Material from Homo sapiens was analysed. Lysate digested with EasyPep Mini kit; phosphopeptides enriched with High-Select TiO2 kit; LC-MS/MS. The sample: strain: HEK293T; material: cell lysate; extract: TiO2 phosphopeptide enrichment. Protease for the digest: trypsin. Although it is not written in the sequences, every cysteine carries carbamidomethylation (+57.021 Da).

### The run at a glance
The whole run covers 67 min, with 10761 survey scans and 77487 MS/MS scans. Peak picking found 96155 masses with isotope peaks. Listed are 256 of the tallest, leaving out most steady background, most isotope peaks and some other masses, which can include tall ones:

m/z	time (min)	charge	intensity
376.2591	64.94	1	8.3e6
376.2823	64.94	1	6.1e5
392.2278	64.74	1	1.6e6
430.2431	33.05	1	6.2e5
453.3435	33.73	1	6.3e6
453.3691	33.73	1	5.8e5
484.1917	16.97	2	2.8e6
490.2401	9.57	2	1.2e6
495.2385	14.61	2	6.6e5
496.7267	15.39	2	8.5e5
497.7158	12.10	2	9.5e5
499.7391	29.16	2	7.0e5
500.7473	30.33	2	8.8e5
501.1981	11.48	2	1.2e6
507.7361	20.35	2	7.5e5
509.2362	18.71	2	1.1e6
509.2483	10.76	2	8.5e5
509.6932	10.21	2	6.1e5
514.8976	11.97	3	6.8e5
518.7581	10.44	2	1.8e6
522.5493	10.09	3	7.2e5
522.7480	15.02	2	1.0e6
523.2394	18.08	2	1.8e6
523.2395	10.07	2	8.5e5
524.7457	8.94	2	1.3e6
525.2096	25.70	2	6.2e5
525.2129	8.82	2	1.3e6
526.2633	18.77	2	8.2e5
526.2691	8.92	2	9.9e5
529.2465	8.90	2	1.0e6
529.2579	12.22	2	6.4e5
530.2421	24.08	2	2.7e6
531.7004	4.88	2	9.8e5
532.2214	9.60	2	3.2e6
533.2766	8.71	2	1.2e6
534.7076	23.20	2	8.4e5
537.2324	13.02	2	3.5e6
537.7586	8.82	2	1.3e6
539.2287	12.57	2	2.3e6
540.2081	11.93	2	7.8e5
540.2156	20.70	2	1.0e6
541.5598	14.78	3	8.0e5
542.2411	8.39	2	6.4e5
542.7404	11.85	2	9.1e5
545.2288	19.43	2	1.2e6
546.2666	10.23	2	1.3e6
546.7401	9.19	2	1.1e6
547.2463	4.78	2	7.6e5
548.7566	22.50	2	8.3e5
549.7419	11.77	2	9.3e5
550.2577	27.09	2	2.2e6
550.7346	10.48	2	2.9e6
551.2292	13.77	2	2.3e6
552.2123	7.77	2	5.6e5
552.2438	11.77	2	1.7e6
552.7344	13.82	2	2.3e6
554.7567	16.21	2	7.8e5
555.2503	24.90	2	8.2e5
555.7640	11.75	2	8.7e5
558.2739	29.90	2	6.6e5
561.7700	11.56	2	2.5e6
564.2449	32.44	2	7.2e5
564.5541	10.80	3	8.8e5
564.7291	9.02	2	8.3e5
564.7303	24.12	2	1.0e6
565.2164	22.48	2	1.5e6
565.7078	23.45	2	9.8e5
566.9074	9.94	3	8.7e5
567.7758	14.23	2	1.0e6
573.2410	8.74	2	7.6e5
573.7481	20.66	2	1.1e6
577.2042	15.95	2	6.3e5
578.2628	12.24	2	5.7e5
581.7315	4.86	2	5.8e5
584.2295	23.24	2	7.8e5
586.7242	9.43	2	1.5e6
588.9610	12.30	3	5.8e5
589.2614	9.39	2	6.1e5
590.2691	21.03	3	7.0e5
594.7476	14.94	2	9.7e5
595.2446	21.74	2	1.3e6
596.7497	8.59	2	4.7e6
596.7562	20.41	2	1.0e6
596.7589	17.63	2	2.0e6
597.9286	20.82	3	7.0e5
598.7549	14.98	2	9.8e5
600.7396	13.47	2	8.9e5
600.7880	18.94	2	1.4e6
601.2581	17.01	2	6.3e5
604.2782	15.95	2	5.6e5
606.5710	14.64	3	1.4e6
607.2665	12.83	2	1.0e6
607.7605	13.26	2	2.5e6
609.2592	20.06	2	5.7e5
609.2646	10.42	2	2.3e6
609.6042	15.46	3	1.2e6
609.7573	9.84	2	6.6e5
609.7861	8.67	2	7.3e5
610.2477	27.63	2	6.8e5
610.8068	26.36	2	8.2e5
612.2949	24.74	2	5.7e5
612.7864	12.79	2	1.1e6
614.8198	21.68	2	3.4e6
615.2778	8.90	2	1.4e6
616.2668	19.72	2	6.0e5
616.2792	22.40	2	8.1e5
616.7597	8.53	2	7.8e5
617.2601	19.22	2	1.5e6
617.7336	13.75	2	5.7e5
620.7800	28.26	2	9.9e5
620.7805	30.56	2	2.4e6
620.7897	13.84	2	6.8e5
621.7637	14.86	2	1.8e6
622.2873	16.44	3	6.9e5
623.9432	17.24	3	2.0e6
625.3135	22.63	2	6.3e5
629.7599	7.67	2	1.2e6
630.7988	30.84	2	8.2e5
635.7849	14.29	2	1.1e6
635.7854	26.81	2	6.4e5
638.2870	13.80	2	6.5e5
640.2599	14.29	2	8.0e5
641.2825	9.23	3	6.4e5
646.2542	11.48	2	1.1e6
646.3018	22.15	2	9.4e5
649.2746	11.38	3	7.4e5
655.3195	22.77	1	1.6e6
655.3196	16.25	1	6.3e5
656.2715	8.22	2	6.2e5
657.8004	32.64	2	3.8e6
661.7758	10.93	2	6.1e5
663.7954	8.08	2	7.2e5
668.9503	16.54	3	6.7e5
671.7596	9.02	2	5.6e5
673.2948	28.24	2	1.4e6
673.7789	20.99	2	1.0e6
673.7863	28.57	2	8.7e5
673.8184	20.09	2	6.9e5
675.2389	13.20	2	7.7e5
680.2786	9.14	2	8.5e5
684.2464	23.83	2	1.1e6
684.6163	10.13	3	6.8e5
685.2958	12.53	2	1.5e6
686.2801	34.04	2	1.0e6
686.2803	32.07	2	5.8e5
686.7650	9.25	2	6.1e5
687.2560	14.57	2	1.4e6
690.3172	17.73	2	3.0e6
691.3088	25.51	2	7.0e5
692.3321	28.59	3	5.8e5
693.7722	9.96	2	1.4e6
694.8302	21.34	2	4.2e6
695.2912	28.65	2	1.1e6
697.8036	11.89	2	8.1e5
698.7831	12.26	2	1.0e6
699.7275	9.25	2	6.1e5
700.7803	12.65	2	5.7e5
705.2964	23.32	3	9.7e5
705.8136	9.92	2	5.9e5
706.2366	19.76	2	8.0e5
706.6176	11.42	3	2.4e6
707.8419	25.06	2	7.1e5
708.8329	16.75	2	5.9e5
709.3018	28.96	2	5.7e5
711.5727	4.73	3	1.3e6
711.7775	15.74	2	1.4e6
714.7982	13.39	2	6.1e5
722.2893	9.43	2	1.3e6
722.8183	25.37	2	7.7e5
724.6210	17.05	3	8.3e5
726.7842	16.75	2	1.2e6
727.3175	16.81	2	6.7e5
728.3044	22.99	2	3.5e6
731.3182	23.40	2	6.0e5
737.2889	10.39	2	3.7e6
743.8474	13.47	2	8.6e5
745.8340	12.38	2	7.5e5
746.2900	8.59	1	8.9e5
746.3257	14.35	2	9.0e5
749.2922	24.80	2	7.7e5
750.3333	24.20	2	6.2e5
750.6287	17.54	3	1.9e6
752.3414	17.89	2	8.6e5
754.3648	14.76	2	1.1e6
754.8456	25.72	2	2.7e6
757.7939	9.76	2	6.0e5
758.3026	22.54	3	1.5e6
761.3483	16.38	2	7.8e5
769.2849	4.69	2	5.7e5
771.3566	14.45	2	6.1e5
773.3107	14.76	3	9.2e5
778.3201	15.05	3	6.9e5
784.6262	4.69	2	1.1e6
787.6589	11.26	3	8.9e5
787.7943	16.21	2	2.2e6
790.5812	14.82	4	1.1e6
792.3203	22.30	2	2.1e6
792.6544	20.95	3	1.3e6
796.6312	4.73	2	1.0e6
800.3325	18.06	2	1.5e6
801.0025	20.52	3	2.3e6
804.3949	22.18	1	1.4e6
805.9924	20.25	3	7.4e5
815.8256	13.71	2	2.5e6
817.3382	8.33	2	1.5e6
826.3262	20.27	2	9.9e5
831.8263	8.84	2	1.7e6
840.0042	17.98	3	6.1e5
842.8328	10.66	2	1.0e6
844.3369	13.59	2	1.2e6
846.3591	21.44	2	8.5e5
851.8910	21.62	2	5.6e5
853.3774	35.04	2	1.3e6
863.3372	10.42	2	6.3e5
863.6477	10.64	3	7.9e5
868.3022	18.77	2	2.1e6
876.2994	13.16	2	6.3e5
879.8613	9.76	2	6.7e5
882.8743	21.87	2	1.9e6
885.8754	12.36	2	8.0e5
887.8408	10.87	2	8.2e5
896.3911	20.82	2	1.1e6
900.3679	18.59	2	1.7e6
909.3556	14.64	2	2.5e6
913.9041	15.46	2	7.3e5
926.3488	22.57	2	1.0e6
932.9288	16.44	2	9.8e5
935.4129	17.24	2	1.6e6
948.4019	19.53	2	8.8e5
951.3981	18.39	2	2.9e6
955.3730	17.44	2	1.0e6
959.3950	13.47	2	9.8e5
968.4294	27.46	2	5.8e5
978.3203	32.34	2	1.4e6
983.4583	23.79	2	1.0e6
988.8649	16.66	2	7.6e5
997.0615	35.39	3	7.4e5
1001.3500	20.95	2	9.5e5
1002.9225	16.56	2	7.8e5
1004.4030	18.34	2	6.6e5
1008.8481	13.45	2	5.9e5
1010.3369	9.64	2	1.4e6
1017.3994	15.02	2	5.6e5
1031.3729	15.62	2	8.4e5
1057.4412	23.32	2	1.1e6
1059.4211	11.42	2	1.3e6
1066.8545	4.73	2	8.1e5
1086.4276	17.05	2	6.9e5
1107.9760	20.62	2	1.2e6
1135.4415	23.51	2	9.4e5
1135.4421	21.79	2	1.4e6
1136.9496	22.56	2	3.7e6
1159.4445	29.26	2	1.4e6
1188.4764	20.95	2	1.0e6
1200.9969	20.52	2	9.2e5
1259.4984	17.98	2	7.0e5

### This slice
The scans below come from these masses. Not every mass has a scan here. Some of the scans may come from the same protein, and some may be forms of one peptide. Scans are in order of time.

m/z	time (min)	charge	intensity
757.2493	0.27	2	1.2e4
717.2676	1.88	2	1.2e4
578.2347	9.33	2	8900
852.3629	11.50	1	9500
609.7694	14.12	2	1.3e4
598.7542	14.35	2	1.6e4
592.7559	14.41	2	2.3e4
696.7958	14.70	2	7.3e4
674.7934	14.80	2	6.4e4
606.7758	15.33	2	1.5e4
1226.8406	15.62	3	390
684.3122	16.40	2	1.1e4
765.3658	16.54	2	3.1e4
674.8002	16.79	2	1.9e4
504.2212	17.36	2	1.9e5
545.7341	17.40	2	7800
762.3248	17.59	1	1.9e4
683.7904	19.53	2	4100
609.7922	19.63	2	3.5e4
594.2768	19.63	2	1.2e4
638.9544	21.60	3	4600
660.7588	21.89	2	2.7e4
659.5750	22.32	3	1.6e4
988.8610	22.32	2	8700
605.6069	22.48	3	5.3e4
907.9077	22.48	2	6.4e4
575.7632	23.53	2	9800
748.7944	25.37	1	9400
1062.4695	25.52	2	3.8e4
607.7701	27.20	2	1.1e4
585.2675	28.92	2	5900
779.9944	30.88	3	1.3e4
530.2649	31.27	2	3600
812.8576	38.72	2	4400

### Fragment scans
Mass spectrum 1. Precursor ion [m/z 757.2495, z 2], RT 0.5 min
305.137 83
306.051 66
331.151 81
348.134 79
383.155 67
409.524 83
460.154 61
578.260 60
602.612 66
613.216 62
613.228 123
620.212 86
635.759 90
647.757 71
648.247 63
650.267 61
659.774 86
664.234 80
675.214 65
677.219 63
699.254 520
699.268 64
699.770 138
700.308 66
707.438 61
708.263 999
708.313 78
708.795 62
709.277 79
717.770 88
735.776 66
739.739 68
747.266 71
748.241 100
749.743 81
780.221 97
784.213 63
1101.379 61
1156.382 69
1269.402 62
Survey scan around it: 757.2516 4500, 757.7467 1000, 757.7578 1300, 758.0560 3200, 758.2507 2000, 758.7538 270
Sequence: KSDGACDS[+79.9663]PSS[+79.9663]DK
Match probability: 0.50
Lower-ranked matches: KSDGACDS[+79.9663]PS[+79.9663]SDK (confidence 0.30)
Protein: Tyrosine-protein kinase BAZ1B (BAZ1B, Q9UIG0)
Ion assignments (best match): p-H3PO4(2+) (708.26); y5 (613.23); p-H2O(2+) (748.24); y6 (780.22); b12-H3PO4 (1269.40)

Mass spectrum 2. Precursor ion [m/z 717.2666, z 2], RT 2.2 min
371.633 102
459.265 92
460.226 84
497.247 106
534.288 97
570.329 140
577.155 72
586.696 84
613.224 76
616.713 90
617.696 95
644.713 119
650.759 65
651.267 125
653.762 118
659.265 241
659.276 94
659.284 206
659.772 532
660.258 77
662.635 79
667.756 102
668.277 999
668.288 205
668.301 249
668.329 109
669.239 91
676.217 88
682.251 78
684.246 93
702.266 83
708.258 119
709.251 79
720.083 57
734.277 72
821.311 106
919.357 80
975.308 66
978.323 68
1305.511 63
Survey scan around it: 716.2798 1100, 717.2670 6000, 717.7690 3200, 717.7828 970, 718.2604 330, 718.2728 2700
Sequence: KSDGACDSPSS[+79.9663]DK
Match probability: 0.50
Lower-ranked matches: KSDGACDSPS[+79.9663]SDK (confidence 0.35)
Protein: Tyrosine-protein kinase BAZ1B (BAZ1B, Q9UIG0)
Ion assignments (best match): p-H3PO4(2+) (668.28); y12-NH3(2+) (644.71); p-H2O(2+) (708.26); b8 (821.31); b11(2+) (586.70); y6-H2O (682.25); y5 (613.22); b7 (734.28); y8 (975.31)

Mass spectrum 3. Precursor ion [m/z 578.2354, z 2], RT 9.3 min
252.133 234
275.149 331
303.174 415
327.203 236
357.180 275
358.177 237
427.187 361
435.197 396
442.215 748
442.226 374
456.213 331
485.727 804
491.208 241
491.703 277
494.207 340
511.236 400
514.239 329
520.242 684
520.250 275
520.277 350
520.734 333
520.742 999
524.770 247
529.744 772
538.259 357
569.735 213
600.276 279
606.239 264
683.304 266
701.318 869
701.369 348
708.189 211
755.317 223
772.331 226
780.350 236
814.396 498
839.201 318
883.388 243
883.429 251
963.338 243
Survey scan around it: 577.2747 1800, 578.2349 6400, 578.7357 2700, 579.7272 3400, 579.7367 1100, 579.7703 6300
Sequence: SSS[+79.9663]LTCHQR
Match probability: 0.98
Lower-ranked matches: none found
Protein: Zinc finger protein 668 (ZNF668, Q96K58)
Ion assignments: y5 (701.32); y8-H3PO4(2+) (485.73); y7-H3PO4(2+) (442.22); y6 (814.40); y2 (303.17); y4 (600.28); b4-H3PO4 (357.18); y5-H2O (683.30); y7-H3PO4 (883.43); b8-H3PO4 (883.39); b8-H2O (963.34); y7(2+) (491.21); b7-H3PO4 (755.32)

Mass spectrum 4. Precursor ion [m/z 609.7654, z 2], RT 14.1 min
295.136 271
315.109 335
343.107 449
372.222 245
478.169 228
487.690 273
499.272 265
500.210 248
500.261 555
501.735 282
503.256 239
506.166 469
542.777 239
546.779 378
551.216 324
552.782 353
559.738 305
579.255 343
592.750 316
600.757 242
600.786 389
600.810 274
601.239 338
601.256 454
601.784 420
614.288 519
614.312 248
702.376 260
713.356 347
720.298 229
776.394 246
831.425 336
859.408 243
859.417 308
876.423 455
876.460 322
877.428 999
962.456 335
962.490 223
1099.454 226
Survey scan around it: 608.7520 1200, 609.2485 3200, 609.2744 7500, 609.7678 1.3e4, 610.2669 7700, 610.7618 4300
Sequence: VY[+79.9663]YVDHNTK
Match probability: 0.99
Lower-ranked matches: none found
Protein: NEDD4-like E3 ubiquitin-protein ligase WWP2 (WWP2, O00308)
Ion assignments: y5 (614.29); b3 (506.17); y7 (876.42); p-NH3(2+) (601.26); b2 (343.11); y6 (713.36); a2 (315.11); y8-H2O(2+) (551.22); y4 (499.27); y7-NH3 (859.41); p-H2O(2+) (600.76); a3 (478.17)

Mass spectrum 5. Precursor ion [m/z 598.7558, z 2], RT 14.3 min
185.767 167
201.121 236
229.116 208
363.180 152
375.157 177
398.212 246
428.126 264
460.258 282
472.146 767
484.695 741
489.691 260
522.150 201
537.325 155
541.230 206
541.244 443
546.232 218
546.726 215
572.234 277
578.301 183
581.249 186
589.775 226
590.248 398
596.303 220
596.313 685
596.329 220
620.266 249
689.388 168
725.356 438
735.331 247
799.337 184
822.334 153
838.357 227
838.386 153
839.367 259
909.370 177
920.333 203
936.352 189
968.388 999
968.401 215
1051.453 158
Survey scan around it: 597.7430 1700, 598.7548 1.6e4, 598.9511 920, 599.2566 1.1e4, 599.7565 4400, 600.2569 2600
Sequence: DLY[+79.9663]EPTHGGK
Match probability: 0.98
Lower-ranked matches: none found
Protein: Bifunctional 3'-phosphoadenosine 5'-phosphosulfate synthase 2 (PAPSS2, O95340)
Ion assignments: y8 (968.39); b3 (472.15); y8(2+) (484.70); y6 (596.31); y9(2+) (541.24); y7 (725.36); p-NH3(2+) (590.25); y4 (398.21); a2 (201.12); b2 (229.12); b7 (936.35); y6-H2O (578.30); y7(2+) (363.18)

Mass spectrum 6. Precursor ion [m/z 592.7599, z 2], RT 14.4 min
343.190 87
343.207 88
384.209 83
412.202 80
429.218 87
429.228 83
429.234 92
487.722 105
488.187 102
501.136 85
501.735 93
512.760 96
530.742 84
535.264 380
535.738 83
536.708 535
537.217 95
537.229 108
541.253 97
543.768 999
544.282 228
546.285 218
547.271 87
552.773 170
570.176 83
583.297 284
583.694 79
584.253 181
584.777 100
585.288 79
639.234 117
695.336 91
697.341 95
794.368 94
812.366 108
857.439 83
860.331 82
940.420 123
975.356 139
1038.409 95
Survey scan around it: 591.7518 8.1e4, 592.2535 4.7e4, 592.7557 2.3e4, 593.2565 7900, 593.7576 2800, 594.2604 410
Sequence: RWS[+79.9663]EPSSQK
Match probability: 0.90
Lower-ranked matches: none found
Protein: Phosphatidate phosphatase LPIN3 (LPIN3, Q9BQK8)
Ion assignments: p-H3PO4(2+) (543.77); y5 (546.29); p-NH3(2+) (584.25); b8-H3PO4 (940.42); b4 (639.23); b7-H3PO4 (812.37); b4-H3PO4 (541.25); b8 (1038.41); b2 (343.19); b3-H3PO4 (412.20)

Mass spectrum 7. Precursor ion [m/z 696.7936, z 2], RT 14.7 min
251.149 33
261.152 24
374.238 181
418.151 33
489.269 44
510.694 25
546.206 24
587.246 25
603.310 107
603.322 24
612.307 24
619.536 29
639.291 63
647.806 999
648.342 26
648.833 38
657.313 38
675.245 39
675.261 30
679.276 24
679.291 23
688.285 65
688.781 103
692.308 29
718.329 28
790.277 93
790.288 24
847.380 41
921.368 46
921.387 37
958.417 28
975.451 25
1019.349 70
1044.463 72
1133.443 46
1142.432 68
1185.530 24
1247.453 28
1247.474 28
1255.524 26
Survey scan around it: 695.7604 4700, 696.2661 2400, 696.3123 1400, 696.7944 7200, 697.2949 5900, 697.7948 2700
Sequence: HLS[+79.9663]QEDNDLNK
Match probability: 0.99
Lower-ranked matches: none found
Protein: Coiled-coil domain-containing protein 82 (CCDC82, Q8N4S0)
Ion assignments: p-H3PO4(2+) (647.81); y3 (374.24); y5 (603.31); p-NH3(2+) isotope (688.78); b6 (790.28); y9-H3PO4 (1044.46); b8 (1019.35); y9 (1142.43); p-NH3(2+) (688.29); b8-H3PO4 (921.37); y4 (489.27); y7 (847.38); b5 (675.25); b3 (418.15); b2 (251.15); b6-H3PO4 (692.31); y6 (718.33); y8-NH3 (958.42); y10 (1255.52); y8 (975.45); b4 (546.21); y2 (261.15)

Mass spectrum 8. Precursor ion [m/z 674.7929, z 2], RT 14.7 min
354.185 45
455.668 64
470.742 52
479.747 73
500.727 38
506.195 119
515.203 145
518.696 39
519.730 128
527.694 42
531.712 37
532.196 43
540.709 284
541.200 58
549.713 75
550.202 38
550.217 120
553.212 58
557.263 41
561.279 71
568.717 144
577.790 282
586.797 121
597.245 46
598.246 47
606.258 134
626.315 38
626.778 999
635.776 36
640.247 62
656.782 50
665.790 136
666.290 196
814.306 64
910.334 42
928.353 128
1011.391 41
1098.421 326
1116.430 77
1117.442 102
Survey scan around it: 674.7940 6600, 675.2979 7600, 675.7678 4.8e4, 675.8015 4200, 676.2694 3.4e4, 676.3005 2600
Sequence: RGS[+79.9663]ATSSSNTSLT
Match probability: 0.90
Lower-ranked matches: RGSAT[+79.9663]SSSNTSLT (confidence 0.05)
Protein: Fibronectin type III and SPRY domain-containing protein 1 (FSD1, Q9BTV5)
Ion assignments (best match): b11-H2O (1098.42); p-H2O(2+) isotope (666.29); b10(2+) (515.20); p-H2O(2+) (665.79); b12-H2O(2+) (606.26); b9 (928.35); b10-H2O(2+) (506.20); y11-H2O (1117.44); b11 (1116.43); b11-H2O(2+) (549.71); b8 (814.31); b6 (640.25); b5 (553.21); b4-H3PO4 (354.19); b9-H2O (910.33); b10-H2O (1011.39); b11-NH3(2+) (550.20)

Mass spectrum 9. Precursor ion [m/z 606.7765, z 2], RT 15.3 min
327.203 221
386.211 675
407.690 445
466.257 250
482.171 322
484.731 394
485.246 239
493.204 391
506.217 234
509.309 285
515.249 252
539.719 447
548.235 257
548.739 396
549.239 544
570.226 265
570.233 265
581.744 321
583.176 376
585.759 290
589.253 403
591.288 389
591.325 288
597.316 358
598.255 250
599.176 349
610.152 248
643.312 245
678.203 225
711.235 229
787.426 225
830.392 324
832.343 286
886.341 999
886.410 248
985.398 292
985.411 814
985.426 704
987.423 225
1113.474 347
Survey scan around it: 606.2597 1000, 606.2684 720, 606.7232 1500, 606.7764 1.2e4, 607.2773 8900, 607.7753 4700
Sequence: VQVY[+79.9663]QEPNR
Match probability: 0.99
Lower-ranked matches: none found
Protein: Phosphoribosyl pyrophosphate synthase-associated protein 2 (PRPSAP2, O60256)
Ion assignments: y6 (886.34); y7 (985.41); y3 (386.21); y7(2+) (493.20); y8 (1113.47); b4 (570.23); y8-H2O(2+) (548.24); y4 (515.25); p-NH3(2+) (598.26); y5 (643.31); b3 (327.20)

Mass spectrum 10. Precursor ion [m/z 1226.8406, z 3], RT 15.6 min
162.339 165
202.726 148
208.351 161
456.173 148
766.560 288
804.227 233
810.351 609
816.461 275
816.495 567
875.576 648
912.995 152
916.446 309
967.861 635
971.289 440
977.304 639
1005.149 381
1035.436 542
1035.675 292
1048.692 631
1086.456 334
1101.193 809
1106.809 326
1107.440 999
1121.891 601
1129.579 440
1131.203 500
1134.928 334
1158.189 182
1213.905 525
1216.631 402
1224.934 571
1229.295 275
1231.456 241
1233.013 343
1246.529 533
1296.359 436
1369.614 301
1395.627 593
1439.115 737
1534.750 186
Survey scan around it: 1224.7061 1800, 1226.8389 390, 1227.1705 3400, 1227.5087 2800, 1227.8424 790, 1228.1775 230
Sequence: no reliable match

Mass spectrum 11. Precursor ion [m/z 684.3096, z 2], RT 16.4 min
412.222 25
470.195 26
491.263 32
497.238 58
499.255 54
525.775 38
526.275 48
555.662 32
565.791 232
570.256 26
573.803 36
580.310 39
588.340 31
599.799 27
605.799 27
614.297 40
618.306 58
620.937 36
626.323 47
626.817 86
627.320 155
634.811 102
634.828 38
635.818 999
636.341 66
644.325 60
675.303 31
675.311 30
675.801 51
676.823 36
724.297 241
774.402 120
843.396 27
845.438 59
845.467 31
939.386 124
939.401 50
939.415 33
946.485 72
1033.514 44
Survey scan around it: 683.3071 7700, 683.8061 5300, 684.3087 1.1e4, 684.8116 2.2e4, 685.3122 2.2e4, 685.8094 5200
Sequence: VETVSQPSES[+79.9663]PK
Match probability: 0.75
Lower-ranked matches: VETVSQPS[+79.9663]ESPK (confidence 0.15)
Protein: Protein SCAF11 (SCAF11, Q99590)
Ion assignments (best match): y6 (724.30); y8 (939.39); b6 (644.33); p-NH3(2+) (675.80); b6-H2O (626.32); p-H2O(2+) (675.30); y10(2+) (570.26); y8(2+) (470.20)

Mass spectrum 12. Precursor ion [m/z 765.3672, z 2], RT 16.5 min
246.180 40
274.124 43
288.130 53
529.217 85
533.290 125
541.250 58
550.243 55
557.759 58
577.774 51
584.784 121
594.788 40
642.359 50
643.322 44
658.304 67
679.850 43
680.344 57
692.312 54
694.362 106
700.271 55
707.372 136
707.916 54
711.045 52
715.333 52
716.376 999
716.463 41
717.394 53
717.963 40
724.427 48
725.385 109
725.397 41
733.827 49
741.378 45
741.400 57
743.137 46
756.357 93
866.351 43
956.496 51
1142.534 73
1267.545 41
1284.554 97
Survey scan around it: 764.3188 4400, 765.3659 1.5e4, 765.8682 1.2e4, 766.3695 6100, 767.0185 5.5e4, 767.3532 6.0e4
Sequence: TLTRTS[+79.9663]QETADVK
Match probability: 0.55
Lower-ranked matches: TLTRT[+79.9663]SQETADVK (confidence 0.15); TLT[+79.9663]RTSQETADVK (confidence 0.15); T[+79.9663]LTRTSQETADVK (confidence 0.05)
Protein: Nuclear pore complex protein Nup93 (NUP93, Q8N1F7)
Ion assignments (best match): p-H3PO4(2+) (716.38); y5 (533.29); b11 (1284.55); p-H2O(2+) (756.36); y11(2+) (658.30); b12(2+) (692.31); b6-H3PO4 (642.36); b12-H3PO4(2+) (643.32); b11-NH3 (1267.55); y2 (246.18)

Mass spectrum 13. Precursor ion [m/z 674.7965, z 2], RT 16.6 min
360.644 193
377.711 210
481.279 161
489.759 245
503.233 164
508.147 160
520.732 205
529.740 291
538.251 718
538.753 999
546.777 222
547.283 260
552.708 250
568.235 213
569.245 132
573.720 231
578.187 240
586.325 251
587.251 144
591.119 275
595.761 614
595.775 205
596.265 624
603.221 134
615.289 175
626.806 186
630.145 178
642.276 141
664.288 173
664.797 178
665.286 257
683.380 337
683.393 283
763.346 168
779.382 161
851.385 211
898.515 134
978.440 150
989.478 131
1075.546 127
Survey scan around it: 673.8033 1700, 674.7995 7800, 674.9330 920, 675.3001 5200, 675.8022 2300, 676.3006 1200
Sequence: ASDPQS[+79.9663]PPQVSR
Match probability: 0.98
Lower-ranked matches: none found
Protein: Serine/threonine-protein kinase TAO1 (TAOK1, Q7L7X3)
Ion assignments: y9(2+) (538.25); y10(2+) isotope (596.27); y10(2+) (595.76); y6 (683.38); y9-NH3(2+) (529.74); y10-H3PO4(2+) isotope (547.28); b7-H3PO4 (665.29); y5 (586.33); y10-H3PO4(2+) (546.78); b6-H3PO4 (568.24); y8 (978.44); y10-NH3(2+) (587.25); b10-H3PO4 (989.48)

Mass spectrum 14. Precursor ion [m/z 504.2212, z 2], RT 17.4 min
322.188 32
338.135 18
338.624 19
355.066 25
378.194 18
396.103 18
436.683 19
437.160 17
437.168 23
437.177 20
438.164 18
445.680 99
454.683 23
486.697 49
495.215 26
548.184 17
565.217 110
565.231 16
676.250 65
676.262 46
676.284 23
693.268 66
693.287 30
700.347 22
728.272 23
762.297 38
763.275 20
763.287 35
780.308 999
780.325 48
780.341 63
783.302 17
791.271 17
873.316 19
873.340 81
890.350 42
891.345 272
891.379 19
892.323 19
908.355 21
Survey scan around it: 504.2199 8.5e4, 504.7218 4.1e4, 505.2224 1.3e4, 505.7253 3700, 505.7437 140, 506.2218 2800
Sequence: VQSQY[+79.9663]FR
Match probability: 0.99
Lower-ranked matches: none found
Protein: Angiomotin (AMOT, Q4VCS5)
Ion assignments: y5 (780.31); y6-NH3 (891.35); y3 (565.22); y6-H2O(2+) (445.68); y4 (693.27); y4-NH3 (676.25); y6-H2O (890.35); y5-H2O (762.30); y2 (322.19); p-H2O(2+) (495.22); y6(2+) (454.68); y6 (908.36); y5-NH3 (763.28); y4-NH3(2+) (338.62); y3-NH3 (548.18)

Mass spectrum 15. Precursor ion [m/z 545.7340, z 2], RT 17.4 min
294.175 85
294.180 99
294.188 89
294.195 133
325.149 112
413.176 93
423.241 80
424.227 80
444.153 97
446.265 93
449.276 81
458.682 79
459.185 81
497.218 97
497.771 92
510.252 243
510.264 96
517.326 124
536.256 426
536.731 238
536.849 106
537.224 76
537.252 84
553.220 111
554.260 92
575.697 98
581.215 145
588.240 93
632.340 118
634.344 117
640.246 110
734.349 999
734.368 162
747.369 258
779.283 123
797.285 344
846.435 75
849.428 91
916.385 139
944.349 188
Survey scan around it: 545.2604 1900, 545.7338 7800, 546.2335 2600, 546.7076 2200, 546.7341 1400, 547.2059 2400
Sequence: Y[+79.9663]LSHSEFK
Match probability: 0.99
Lower-ranked matches: none found
Protein: Stalled ribosome sensor GCN1 (GCN1, Q92616)
Ion assignments: y6 (734.35); b6 (797.29); y4 (510.25); p-H2O(2+) (536.73); b7 (944.35); b4 (581.22); b6-H2O (779.28); a4 (553.22); y2 (294.18); b3 (444.15); y7(2+) (424.23); p-NH3(2+) (537.22)

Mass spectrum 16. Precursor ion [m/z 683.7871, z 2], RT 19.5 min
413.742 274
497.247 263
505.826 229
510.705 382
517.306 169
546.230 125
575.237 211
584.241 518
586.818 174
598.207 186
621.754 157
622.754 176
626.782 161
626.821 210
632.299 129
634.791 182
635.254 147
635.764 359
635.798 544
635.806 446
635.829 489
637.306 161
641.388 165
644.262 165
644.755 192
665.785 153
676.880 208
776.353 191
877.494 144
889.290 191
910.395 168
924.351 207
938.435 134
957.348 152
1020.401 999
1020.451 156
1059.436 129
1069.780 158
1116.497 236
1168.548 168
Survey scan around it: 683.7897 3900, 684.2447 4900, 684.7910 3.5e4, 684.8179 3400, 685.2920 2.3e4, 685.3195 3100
Sequence: AQFPSTSGGSGY[+79.9663]K
Match probability: 0.60
Lower-ranked matches: AQFPSTS[+79.9663]GGSGYK (confidence 0.15); AQFPSTSGGS[+79.9663]GYK (confidence 0.10)
Protein: Zinc finger CCHC domain-containing protein 12 (ZCCHC12, Q6PEW1), if the peptide is right
Ion assignments (best match): y10 (1020.40); y11(2+) (584.24); y10(2+) (510.71); y11-H2O(2+) (575.24); b8 (776.35); p-H3PO4(2+) (634.79); b6 (632.30)

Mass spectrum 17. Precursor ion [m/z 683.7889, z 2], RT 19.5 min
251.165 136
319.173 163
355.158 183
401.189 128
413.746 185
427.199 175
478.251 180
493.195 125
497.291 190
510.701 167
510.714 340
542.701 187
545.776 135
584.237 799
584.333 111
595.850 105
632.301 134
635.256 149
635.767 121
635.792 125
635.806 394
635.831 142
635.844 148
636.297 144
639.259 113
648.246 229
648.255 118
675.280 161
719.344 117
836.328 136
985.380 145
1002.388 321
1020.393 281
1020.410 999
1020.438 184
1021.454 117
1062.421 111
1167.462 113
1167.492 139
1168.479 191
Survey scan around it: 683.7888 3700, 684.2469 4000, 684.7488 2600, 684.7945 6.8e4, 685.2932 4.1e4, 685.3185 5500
Sequence: AQFPSTSGGSGY[+79.9663]K
Match probability: 0.90
Lower-ranked matches: none found
Protein: Zinc finger CCHC domain-containing protein 12 (ZCCHC12, Q6PEW1)
Ion assignments: y10 (1020.41); y11(2+) (584.24); y10-H2O (1002.39); y6 (648.25); b4-NH3 (427.20); y10(2+) (510.70); a3 (319.17); p-NH3(2+) (675.28); y8 (836.33); b6 (632.30); b7 (719.34); y12-H2O(2+) (639.26); y11 (1167.46)

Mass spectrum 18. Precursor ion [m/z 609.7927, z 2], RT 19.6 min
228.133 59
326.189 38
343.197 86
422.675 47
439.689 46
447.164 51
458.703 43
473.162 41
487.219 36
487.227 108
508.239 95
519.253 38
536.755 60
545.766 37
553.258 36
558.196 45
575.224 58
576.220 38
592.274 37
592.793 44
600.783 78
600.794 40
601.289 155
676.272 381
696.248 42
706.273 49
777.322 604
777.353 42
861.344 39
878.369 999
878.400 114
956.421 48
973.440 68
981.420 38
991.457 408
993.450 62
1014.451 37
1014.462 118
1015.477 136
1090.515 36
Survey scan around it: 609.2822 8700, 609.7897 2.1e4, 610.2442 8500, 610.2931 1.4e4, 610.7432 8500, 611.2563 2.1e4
Sequence: GAVLTTTQY[+79.9663]GK
Match probability: 0.99
Lower-ranked matches: none found
Protein: FMR1-interacting protein NUFIP1 (NUFIP1, Q9UHK0)
Ion assignments: y7 (878.37); y6 (777.32); y8 (991.46); y5 (676.27); p-NH3(2+) (601.29); y8-H2O(2+) (487.23); p-H2O(2+) (600.78); y8-H2O (973.44); y9-H2O(2+) (536.76); b3 (228.13); y4 (575.22); y3 (447.16); y7(2+) (439.69); y4-NH3 (558.20); y7-NH3 (861.34); y9(2+) (545.77); y9 (1090.52)

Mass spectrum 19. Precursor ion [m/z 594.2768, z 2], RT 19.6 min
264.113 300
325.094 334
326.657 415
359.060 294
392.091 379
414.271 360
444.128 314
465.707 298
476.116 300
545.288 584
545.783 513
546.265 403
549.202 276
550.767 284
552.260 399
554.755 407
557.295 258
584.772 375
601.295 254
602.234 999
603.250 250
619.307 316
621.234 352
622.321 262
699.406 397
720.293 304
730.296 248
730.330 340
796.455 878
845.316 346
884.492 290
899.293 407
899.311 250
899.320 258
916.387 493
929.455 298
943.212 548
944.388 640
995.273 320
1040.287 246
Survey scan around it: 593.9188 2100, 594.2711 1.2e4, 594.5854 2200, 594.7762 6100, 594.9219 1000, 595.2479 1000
Sequence: S[+79.9663]HSPIQDVPK
Match probability: 0.70
Lower-ranked matches: SHS[+79.9663]PIQDVPK (confidence 0.30)
Protein: E3 ubiquitin-protein ligase TRAIP (TRAIP, Q9BWF2)
Ion assignments (best match): b5 (602.23); y7 (796.46); b8 (944.39); p-H3PO4(2+) (545.29); a8 (916.39); y6 (699.41); b3 (392.09); b7 (845.32); b6 (730.30)

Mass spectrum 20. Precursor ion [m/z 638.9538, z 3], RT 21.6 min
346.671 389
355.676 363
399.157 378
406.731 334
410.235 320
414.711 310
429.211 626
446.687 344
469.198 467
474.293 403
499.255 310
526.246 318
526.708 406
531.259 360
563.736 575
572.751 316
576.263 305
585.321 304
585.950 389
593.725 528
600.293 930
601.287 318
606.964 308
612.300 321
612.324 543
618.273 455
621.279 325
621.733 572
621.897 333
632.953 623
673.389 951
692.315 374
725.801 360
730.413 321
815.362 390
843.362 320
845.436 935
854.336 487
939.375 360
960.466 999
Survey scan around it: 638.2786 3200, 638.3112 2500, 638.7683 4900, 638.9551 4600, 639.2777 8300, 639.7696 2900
Sequence: ERGSS[+79.9663]LSGTDDGAQEVVK
Match probability: 0.45
Lower-ranked matches: ERGS[+79.9663]SLSGTDDGAQEVVK (confidence 0.35); ERGSSLS[+79.9663]GTDDGAQEVVK (confidence 0.15)
Protein: Brefeldin A-inhibited guanine nucleotide-exchange protein 2 (ARFGEF2, Q9Y6D5)
Ion assignments (best match): y9 (960.47); y6 (673.39); y8 (845.44); b9-H3PO4(2+) (429.21); p-H2O(3+) (632.95); b12(2+) (621.73); b8 (854.34); b9-H2O(2+) (469.20); b10-H2O(2+) (526.71); y4 (474.29); y16(2+) (815.36); b7(2+) (399.16); y10(2+) (531.26); b6-H3PO4 (612.30); y7 (730.41); b12-H3PO4(2+) (572.75); y8-NH3(2+) (414.71); y5-NH3 (585.32)

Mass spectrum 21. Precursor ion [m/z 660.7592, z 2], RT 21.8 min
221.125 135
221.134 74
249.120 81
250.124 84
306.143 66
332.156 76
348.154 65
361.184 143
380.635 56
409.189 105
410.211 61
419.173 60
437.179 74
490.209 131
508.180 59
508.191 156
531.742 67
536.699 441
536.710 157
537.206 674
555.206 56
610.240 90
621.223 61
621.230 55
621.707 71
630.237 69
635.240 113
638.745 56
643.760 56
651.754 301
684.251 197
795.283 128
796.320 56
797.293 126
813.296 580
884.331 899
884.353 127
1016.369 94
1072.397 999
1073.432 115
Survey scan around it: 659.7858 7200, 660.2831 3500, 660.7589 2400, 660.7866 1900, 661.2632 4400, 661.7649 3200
Sequence: TFGMAEEY[+79.9663]HR
Match probability: 0.99
Lower-ranked matches: none found
Protein: Nuclear pore complex protein Nup93 (NUP93, Q8N1F7)
Ion assignments: y8 (1072.40); y6 (884.33); y5 (813.30); y8(2+) (536.70); p-H2O(2+) (651.75); y4 (684.25); y7(2+) (508.19); a2 (221.13); b5-H2O (490.21); y5-H2O (795.28); a4 (409.19); y9(2+) (610.24); b2 (249.12); b4 (437.18); b3 (306.14); b4-H2O (419.17); y3 (555.21)

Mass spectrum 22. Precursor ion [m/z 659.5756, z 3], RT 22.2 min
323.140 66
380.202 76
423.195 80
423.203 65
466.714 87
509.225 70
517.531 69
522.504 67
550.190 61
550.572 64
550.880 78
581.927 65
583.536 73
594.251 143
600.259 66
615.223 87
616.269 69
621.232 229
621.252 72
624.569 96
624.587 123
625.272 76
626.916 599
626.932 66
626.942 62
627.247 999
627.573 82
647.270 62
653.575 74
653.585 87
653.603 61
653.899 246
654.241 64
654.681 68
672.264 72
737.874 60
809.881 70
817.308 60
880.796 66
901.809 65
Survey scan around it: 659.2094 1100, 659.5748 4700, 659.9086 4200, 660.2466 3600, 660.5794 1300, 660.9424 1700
Sequence: DLTHS[+79.9663]DS[+79.9663]ESSLHMSDR
Match probability: 0.20
Lower-ranked matches: DLT[+79.9663]HS[+79.9663]DSESSLHMSDR (confidence 0.15); DLT[+79.9663]HSDS[+79.9663]ESSLHMSDR (confidence 0.10); DLTHS[+79.9663]DSES[+79.9663]SLHMSDR (confidence 0.05)
Protein: Stromal interaction molecule 1 (STIM1, Q13586), if the peptide is right
Ion assignments (best match): p-H3PO4(3+) isotope (627.25); p-H3PO4(3+) (626.92); p-NH3(3+) (653.90); y15(3+) (621.23); y8(2+) (466.71); p-H2O(3+) (653.58); y14(3+) (583.54); y5(2+) (323.14); b15(2+) (901.81); y7(2+) (423.20)

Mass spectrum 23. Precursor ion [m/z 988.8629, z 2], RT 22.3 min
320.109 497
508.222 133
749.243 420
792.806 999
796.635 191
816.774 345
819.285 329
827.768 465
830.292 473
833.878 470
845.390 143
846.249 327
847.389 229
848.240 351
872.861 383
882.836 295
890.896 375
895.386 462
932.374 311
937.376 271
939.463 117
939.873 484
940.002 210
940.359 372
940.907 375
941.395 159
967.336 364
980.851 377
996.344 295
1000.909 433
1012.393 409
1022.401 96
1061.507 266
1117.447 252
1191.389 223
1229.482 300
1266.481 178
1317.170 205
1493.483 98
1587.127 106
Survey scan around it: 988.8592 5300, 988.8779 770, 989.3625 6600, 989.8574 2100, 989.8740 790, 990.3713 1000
Sequence: DLTHS[+79.9663]DSES[+79.9663]SLHMSDR
Match probability: 0.60
Lower-ranked matches: DLT[+79.9663]HSDSES[+79.9663]SLHMSDR (confidence 0.10); DLTHS[+79.9663]DSESS[+79.9663]LHMSDR (confidence 0.05)
Protein: Stromal interaction molecule 1 (STIM1, Q13586), if the peptide is right
Ion assignments (best match): p-H3PO4(2+) (939.87); b6 (749.24); y8 (1012.39); y7 (845.39); y4 (508.22); y12-NH3 (1493.48)

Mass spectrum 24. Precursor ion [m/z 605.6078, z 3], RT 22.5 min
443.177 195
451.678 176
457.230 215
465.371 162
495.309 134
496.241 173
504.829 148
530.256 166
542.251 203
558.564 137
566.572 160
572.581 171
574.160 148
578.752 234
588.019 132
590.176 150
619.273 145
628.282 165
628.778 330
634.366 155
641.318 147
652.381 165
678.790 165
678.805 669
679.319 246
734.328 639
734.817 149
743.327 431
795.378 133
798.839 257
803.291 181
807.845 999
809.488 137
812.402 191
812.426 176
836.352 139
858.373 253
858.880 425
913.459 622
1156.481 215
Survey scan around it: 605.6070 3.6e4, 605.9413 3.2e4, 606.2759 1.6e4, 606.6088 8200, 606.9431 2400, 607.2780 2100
Sequence: VTEETVY[+79.9663]TCTGHPLK
Match probability: 0.99
Lower-ranked matches: none found
Protein: Replication factor C subunit 5 (RFC5, P40937)
Ion assignments: y13(2+) (807.85); y11(2+) (678.81); y12-H2O(2+) (734.33); y8 (913.46); y12(2+) (743.33); y14(2+) isotope (858.88); y13-H2O(2+) (798.84); y14(2+) (858.37); y9(2+) (578.75); y8(2+) (457.23); y9 (1156.48); b5-H2O (542.25); y7 (812.40); y14(3+) (572.58); y10(2+) (628.28); y6 (652.38); y6-H2O (634.37); y12-NH3(2+) (734.82); b6-H2O (641.32); y10-H2O(2+) (619.27); y7-NH3 (795.38)

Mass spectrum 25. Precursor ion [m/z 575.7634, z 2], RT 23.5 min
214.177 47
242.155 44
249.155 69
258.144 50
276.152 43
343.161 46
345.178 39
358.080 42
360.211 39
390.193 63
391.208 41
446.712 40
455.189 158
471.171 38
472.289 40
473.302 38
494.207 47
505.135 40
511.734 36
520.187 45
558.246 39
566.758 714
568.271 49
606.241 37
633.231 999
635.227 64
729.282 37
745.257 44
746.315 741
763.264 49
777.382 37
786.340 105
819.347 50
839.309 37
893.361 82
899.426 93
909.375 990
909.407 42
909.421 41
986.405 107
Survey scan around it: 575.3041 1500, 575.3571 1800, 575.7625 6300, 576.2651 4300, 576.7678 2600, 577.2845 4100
Sequence: QIYIY[+79.9663]NEK
Match probability: 0.99
Lower-ranked matches: none found
Protein: Nuclear pore complex protein Nup93 (NUP93, Q8N1F7)
Ion assignments: y4 (633.23); y6 (909.38); y5 (746.32); p-H2O(2+) (566.76); y6(2+) (455.19); b7-H2O (986.41); y3 (390.19); y2-H2O (258.14); int. YIY[+79.9663] (520.19); b2 (242.16); y2 (276.15); int. Y[+79.9663]N (358.08); y5-NH3 (729.28); y7(2+) (511.73)

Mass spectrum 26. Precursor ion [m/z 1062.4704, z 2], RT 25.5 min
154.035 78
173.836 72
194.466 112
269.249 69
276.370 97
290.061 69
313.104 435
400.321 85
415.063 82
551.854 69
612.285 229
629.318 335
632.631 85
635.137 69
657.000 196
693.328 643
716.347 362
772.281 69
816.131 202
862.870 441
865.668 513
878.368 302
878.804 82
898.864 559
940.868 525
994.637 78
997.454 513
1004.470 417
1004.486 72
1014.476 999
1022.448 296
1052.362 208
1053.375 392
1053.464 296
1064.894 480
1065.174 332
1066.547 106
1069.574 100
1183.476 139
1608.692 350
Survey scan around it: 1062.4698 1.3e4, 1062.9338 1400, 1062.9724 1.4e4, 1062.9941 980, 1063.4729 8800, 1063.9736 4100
Sequence: MQAGQISVQSSEPSS[+79.9663]PEPGK
Match probability: 0.30
Lower-ranked matches: MQAGQISVQSSEPS[+79.9663]SPEPGK (confidence 0.15); MQAGQISVQS[+79.9663]SEPSSPEPGK (confidence 0.15)
Protein: Zinc finger E-box-binding homeobox 1 (ZEB1, P37275), if the peptide is right
Ion assignments (best match): b7 (716.35); y15 (1608.69); b6 (629.32); y8 (878.37); p-H2O(2+) (1053.46); b6-NH3 (612.29)

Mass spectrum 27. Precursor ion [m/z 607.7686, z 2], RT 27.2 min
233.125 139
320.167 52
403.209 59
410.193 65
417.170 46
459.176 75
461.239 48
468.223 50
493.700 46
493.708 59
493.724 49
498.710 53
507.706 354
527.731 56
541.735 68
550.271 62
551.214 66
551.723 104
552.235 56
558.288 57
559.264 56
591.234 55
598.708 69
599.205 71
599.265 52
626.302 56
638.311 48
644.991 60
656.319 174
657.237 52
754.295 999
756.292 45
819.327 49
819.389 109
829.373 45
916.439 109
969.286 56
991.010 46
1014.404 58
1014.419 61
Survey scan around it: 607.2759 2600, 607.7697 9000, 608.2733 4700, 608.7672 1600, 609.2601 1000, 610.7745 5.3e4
Sequence: LSPYPSS[+79.9663]PMR
Match probability: 0.85
Lower-ranked matches: LSPYPS[+79.9663]SPMR (confidence 0.15)
Protein: WD repeat-containing protein 47 (WDR47, O94967)
Ion assignments (best match): y6 (754.30); y8(2+) (507.71); y6-H3PO4 (656.32); y7(2+) (459.18); y7-H3PO4(2+) (410.19); y3 (403.21); y8 (1014.40); b5 (558.29); y5-H3PO4 (559.26); y5 (657.24); b4 (461.24)

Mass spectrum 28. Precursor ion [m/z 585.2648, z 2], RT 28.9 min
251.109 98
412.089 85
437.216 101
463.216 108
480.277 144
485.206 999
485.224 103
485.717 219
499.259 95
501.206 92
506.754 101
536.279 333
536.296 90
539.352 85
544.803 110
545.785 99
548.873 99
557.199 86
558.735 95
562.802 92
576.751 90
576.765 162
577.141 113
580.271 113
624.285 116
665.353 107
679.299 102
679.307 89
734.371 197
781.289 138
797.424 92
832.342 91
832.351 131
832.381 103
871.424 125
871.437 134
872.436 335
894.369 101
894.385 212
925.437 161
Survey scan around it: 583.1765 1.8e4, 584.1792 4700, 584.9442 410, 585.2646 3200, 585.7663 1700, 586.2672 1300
Sequence: SIHS[+79.9663]FELEK
Match probability: 0.99
Lower-ranked matches: none found
Protein: Tau-tubulin kinase 2 (TTBK2, Q6IQ55)
Ion assignments: y7(2+) (485.21); p-H3PO4(2+) (536.28); y6-H3PO4 (734.37); b8-H3PO4 (925.44); b6 (781.29); y6 (832.35); y7-H3PO4 (871.42); b8-H3PO4(2+) (463.22); y5 (665.35); b7 (894.37); p-NH3(2+) (576.75); int. S[+79.9663]FEL (557.20)

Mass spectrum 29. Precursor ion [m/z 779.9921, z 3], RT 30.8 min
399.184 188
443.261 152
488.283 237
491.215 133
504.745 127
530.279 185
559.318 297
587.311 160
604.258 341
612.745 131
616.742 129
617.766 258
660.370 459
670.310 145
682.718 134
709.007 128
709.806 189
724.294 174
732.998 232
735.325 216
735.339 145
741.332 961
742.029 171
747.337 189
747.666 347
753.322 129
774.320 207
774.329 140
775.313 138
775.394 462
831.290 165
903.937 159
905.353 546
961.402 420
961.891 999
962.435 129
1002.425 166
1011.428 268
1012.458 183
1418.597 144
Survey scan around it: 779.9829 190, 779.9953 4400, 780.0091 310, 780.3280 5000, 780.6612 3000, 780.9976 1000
Sequence: DTTVISHS[+79.9663]PNTS[+79.9663]YDTALEAR
Match probability: 0.35
Lower-ranked matches: DTTVISHS[+79.9663]PNTSY[+79.9663]DTALEAR (confidence 0.15); DTTVISHS[+79.9663]PNT[+79.9663]SYDTALEAR (confidence 0.15)
Protein: Angiomotin (AMOT, Q4VCS5), if the peptide is right
Ion assignments (best match): y7 (775.39); y6 (660.37); y16(2+) (961.40); p-H3PO4(3+) isotope (747.67); y5 (559.32); y4 (488.28); p-NH3(3+) (774.32); p-H3PO4(3+) (747.34); b4-H2O (399.18); b5 (530.28); y18-H3PO4(2+) (1012.46); y17-NH3(2+) (1002.43); b14-NH3(2+) (831.29)

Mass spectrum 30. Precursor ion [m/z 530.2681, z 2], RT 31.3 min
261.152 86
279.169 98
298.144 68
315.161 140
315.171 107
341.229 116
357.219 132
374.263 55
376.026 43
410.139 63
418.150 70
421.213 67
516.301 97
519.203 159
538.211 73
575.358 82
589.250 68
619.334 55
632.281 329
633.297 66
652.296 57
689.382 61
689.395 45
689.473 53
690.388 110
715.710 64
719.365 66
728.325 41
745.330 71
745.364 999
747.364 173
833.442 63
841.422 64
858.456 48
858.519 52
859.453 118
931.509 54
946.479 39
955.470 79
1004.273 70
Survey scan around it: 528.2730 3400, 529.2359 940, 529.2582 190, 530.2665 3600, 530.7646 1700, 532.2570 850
Sequence: NSIILTY[+79.9663]R
Match probability: 0.99
Lower-ranked matches: none found
Protein: Cleavage and polyadenylation specificity factor subunit 2 (CPSF2, Q9P2I0)
Ion assignments: y5 (745.36); y4 (632.28); y3 (519.20); b3 (315.17); y2 (418.15); b3-NH3 (298.14); y6-NH3(2+) (421.21); y6-NH3 (841.42); y6 (858.46); y5-NH3 (728.33)

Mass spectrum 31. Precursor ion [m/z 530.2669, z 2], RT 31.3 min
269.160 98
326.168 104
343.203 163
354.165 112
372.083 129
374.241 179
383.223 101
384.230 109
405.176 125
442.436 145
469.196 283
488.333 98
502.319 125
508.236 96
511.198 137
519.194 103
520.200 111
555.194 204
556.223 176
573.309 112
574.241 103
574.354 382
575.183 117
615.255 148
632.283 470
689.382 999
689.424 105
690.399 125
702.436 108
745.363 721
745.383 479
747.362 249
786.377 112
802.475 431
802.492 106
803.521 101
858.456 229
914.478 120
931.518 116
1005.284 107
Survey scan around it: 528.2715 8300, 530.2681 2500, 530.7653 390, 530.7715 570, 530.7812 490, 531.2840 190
Same precursor as scan 30 and at about the same time. Shared peaks include scan 30's y3, y4, y5 and y6.
Sequence: NSIILTY[+79.9663]R
Match probability: 0.99
Lower-ranked matches: none found
Protein: Cleavage and polyadenylation specificity factor subunit 2 (CPSF2, Q9P2I0)
Ion assignments: y5 (745.36); y4 (632.28); y6 (858.46); y4-NH3 (615.26); y3 (519.19)

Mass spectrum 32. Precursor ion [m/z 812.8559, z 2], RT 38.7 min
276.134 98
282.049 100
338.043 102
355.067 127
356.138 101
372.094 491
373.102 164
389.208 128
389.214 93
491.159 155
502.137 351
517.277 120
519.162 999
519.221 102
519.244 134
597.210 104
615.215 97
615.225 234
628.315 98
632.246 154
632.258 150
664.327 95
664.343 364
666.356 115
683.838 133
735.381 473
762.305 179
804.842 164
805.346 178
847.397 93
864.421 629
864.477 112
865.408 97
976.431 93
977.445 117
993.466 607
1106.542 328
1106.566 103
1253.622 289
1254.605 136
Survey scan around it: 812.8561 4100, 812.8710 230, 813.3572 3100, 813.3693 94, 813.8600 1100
Sequence: Y[+79.9663]QFLEEAFQNQK
Match probability: 0.60
Lower-ranked matches: Y[+79.9663]QFIEEAFQNQK (confidence 0.35)
Protein: E3 ubiquitin-protein ligase TRIM33 (TRIM33, Q9UPN9) (or a close relative)
Ion assignments (best match): b3 (519.16); y7 (864.42); y8 (993.47); b2 (372.09); y6 (735.38); y5 (664.34); b3-NH3 (502.14); y9 (1106.54); y10 (1253.62); b4-NH3 (615.23); b4 (632.25); int. FLEE (519.24); b2-NH3 (355.07); y4 (517.28); int. QF (276.13); y7-NH3 (847.40); y8-NH3 (976.43); y3 (389.21)

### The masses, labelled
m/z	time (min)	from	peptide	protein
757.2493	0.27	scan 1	KSDGACDS[+79.9663]PSS[+79.9663]DK (site uncertain)	BAZ1B
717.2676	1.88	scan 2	KSDGACDSPSS[+79.9663]DK (site uncertain)	BAZ1B
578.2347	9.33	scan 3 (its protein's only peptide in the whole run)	SSS[+79.9663]LTCHQR	ZNF668 (rests on one peptide)
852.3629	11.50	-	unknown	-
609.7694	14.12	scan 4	VY[+79.9663]YVDHNTK	WWP2
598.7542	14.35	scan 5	DLY[+79.9663]EPTHGGK	PAPSS2
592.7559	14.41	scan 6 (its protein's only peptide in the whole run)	RWS[+79.9663]EPSSQK	LPIN3 (rests on one peptide)
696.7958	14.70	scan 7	HLS[+79.9663]QEDNDLNK	CCDC82
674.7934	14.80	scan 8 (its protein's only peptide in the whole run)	RGS[+79.9663]ATSSSNTSLT (site uncertain)	FSD1 (rests on one peptide)
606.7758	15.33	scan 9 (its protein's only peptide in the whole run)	VQVY[+79.9663]QEPNR	PRPSAP2 (rests on one peptide)
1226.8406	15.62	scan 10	unknown	-
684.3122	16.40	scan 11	VETVSQPSES[+79.9663]PK (site uncertain)	SCAF11
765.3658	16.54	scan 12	TLTRTS[+79.9663]QETADVK (site uncertain)	NUP93
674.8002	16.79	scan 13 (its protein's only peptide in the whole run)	ASDPQS[+79.9663]PPQVSR	TAOK1 (rests on one peptide)
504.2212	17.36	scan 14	VQSQY[+79.9663]FR	AMOT
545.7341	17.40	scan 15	Y[+79.9663]LSHSEFK	GCN1
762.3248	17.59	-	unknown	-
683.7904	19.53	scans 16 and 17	AQFPSTSGGSGY[+79.9663]K	ZCCHC12
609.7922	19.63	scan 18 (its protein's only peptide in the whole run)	GAVLTTTQY[+79.9663]GK	NUFIP1 (rests on one peptide)
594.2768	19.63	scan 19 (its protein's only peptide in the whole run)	S[+79.9663]HSPIQDVPK (site uncertain)	TRAIP (rests on one peptide)
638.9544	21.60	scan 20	ERGSS[+79.9663]LSGTDDGAQEVVK (site uncertain)	ARFGEF2
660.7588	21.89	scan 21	TFGMAEEY[+79.9663]HR	NUP93
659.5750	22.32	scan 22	DLTHS[+79.9663]DS[+79.9663]ESSLHMSDR (only a guess)	STIM1, if the peptide is right
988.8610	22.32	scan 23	DLTHS[+79.9663]DSES[+79.9663]SLHMSDR (uncertain)	STIM1, if the peptide is right
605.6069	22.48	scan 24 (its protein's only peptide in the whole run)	VTEETVY[+79.9663]TCTGHPLK	RFC5 (rests on one peptide)
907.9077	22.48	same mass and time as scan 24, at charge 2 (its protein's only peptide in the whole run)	VTEETVY[+79.9663]TCTGHPLK	RFC5 (rests on one peptide)
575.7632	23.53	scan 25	QIYIY[+79.9663]NEK	NUP93
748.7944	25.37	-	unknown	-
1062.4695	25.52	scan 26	MQAGQISVQSSEPSS[+79.9663]PEPGK (only a guess)	ZEB1, if the peptide is right
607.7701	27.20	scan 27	LSPYPSS[+79.9663]PMR (site uncertain)	WDR47
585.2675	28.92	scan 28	SIHS[+79.9663]FELEK	TTBK2
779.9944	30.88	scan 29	DTTVISHS[+79.9663]PNTS[+79.9663]YDTALEAR (only a guess)	AMOT, if the peptide is right
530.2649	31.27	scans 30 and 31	NSIILTY[+79.9663]R	CPSF2
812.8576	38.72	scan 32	Y[+79.9663]QFLEEAFQNQK (I or L uncertain)	TRIM33 (or a close relative)

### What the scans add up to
- Scans 12, 21 and 25: 3 peptides of Nuclear pore complex protein Nup93 (NUP93, Q8N1F7). These scans cover residues 47-59, 121-130 and 188-195 of its 819 residues.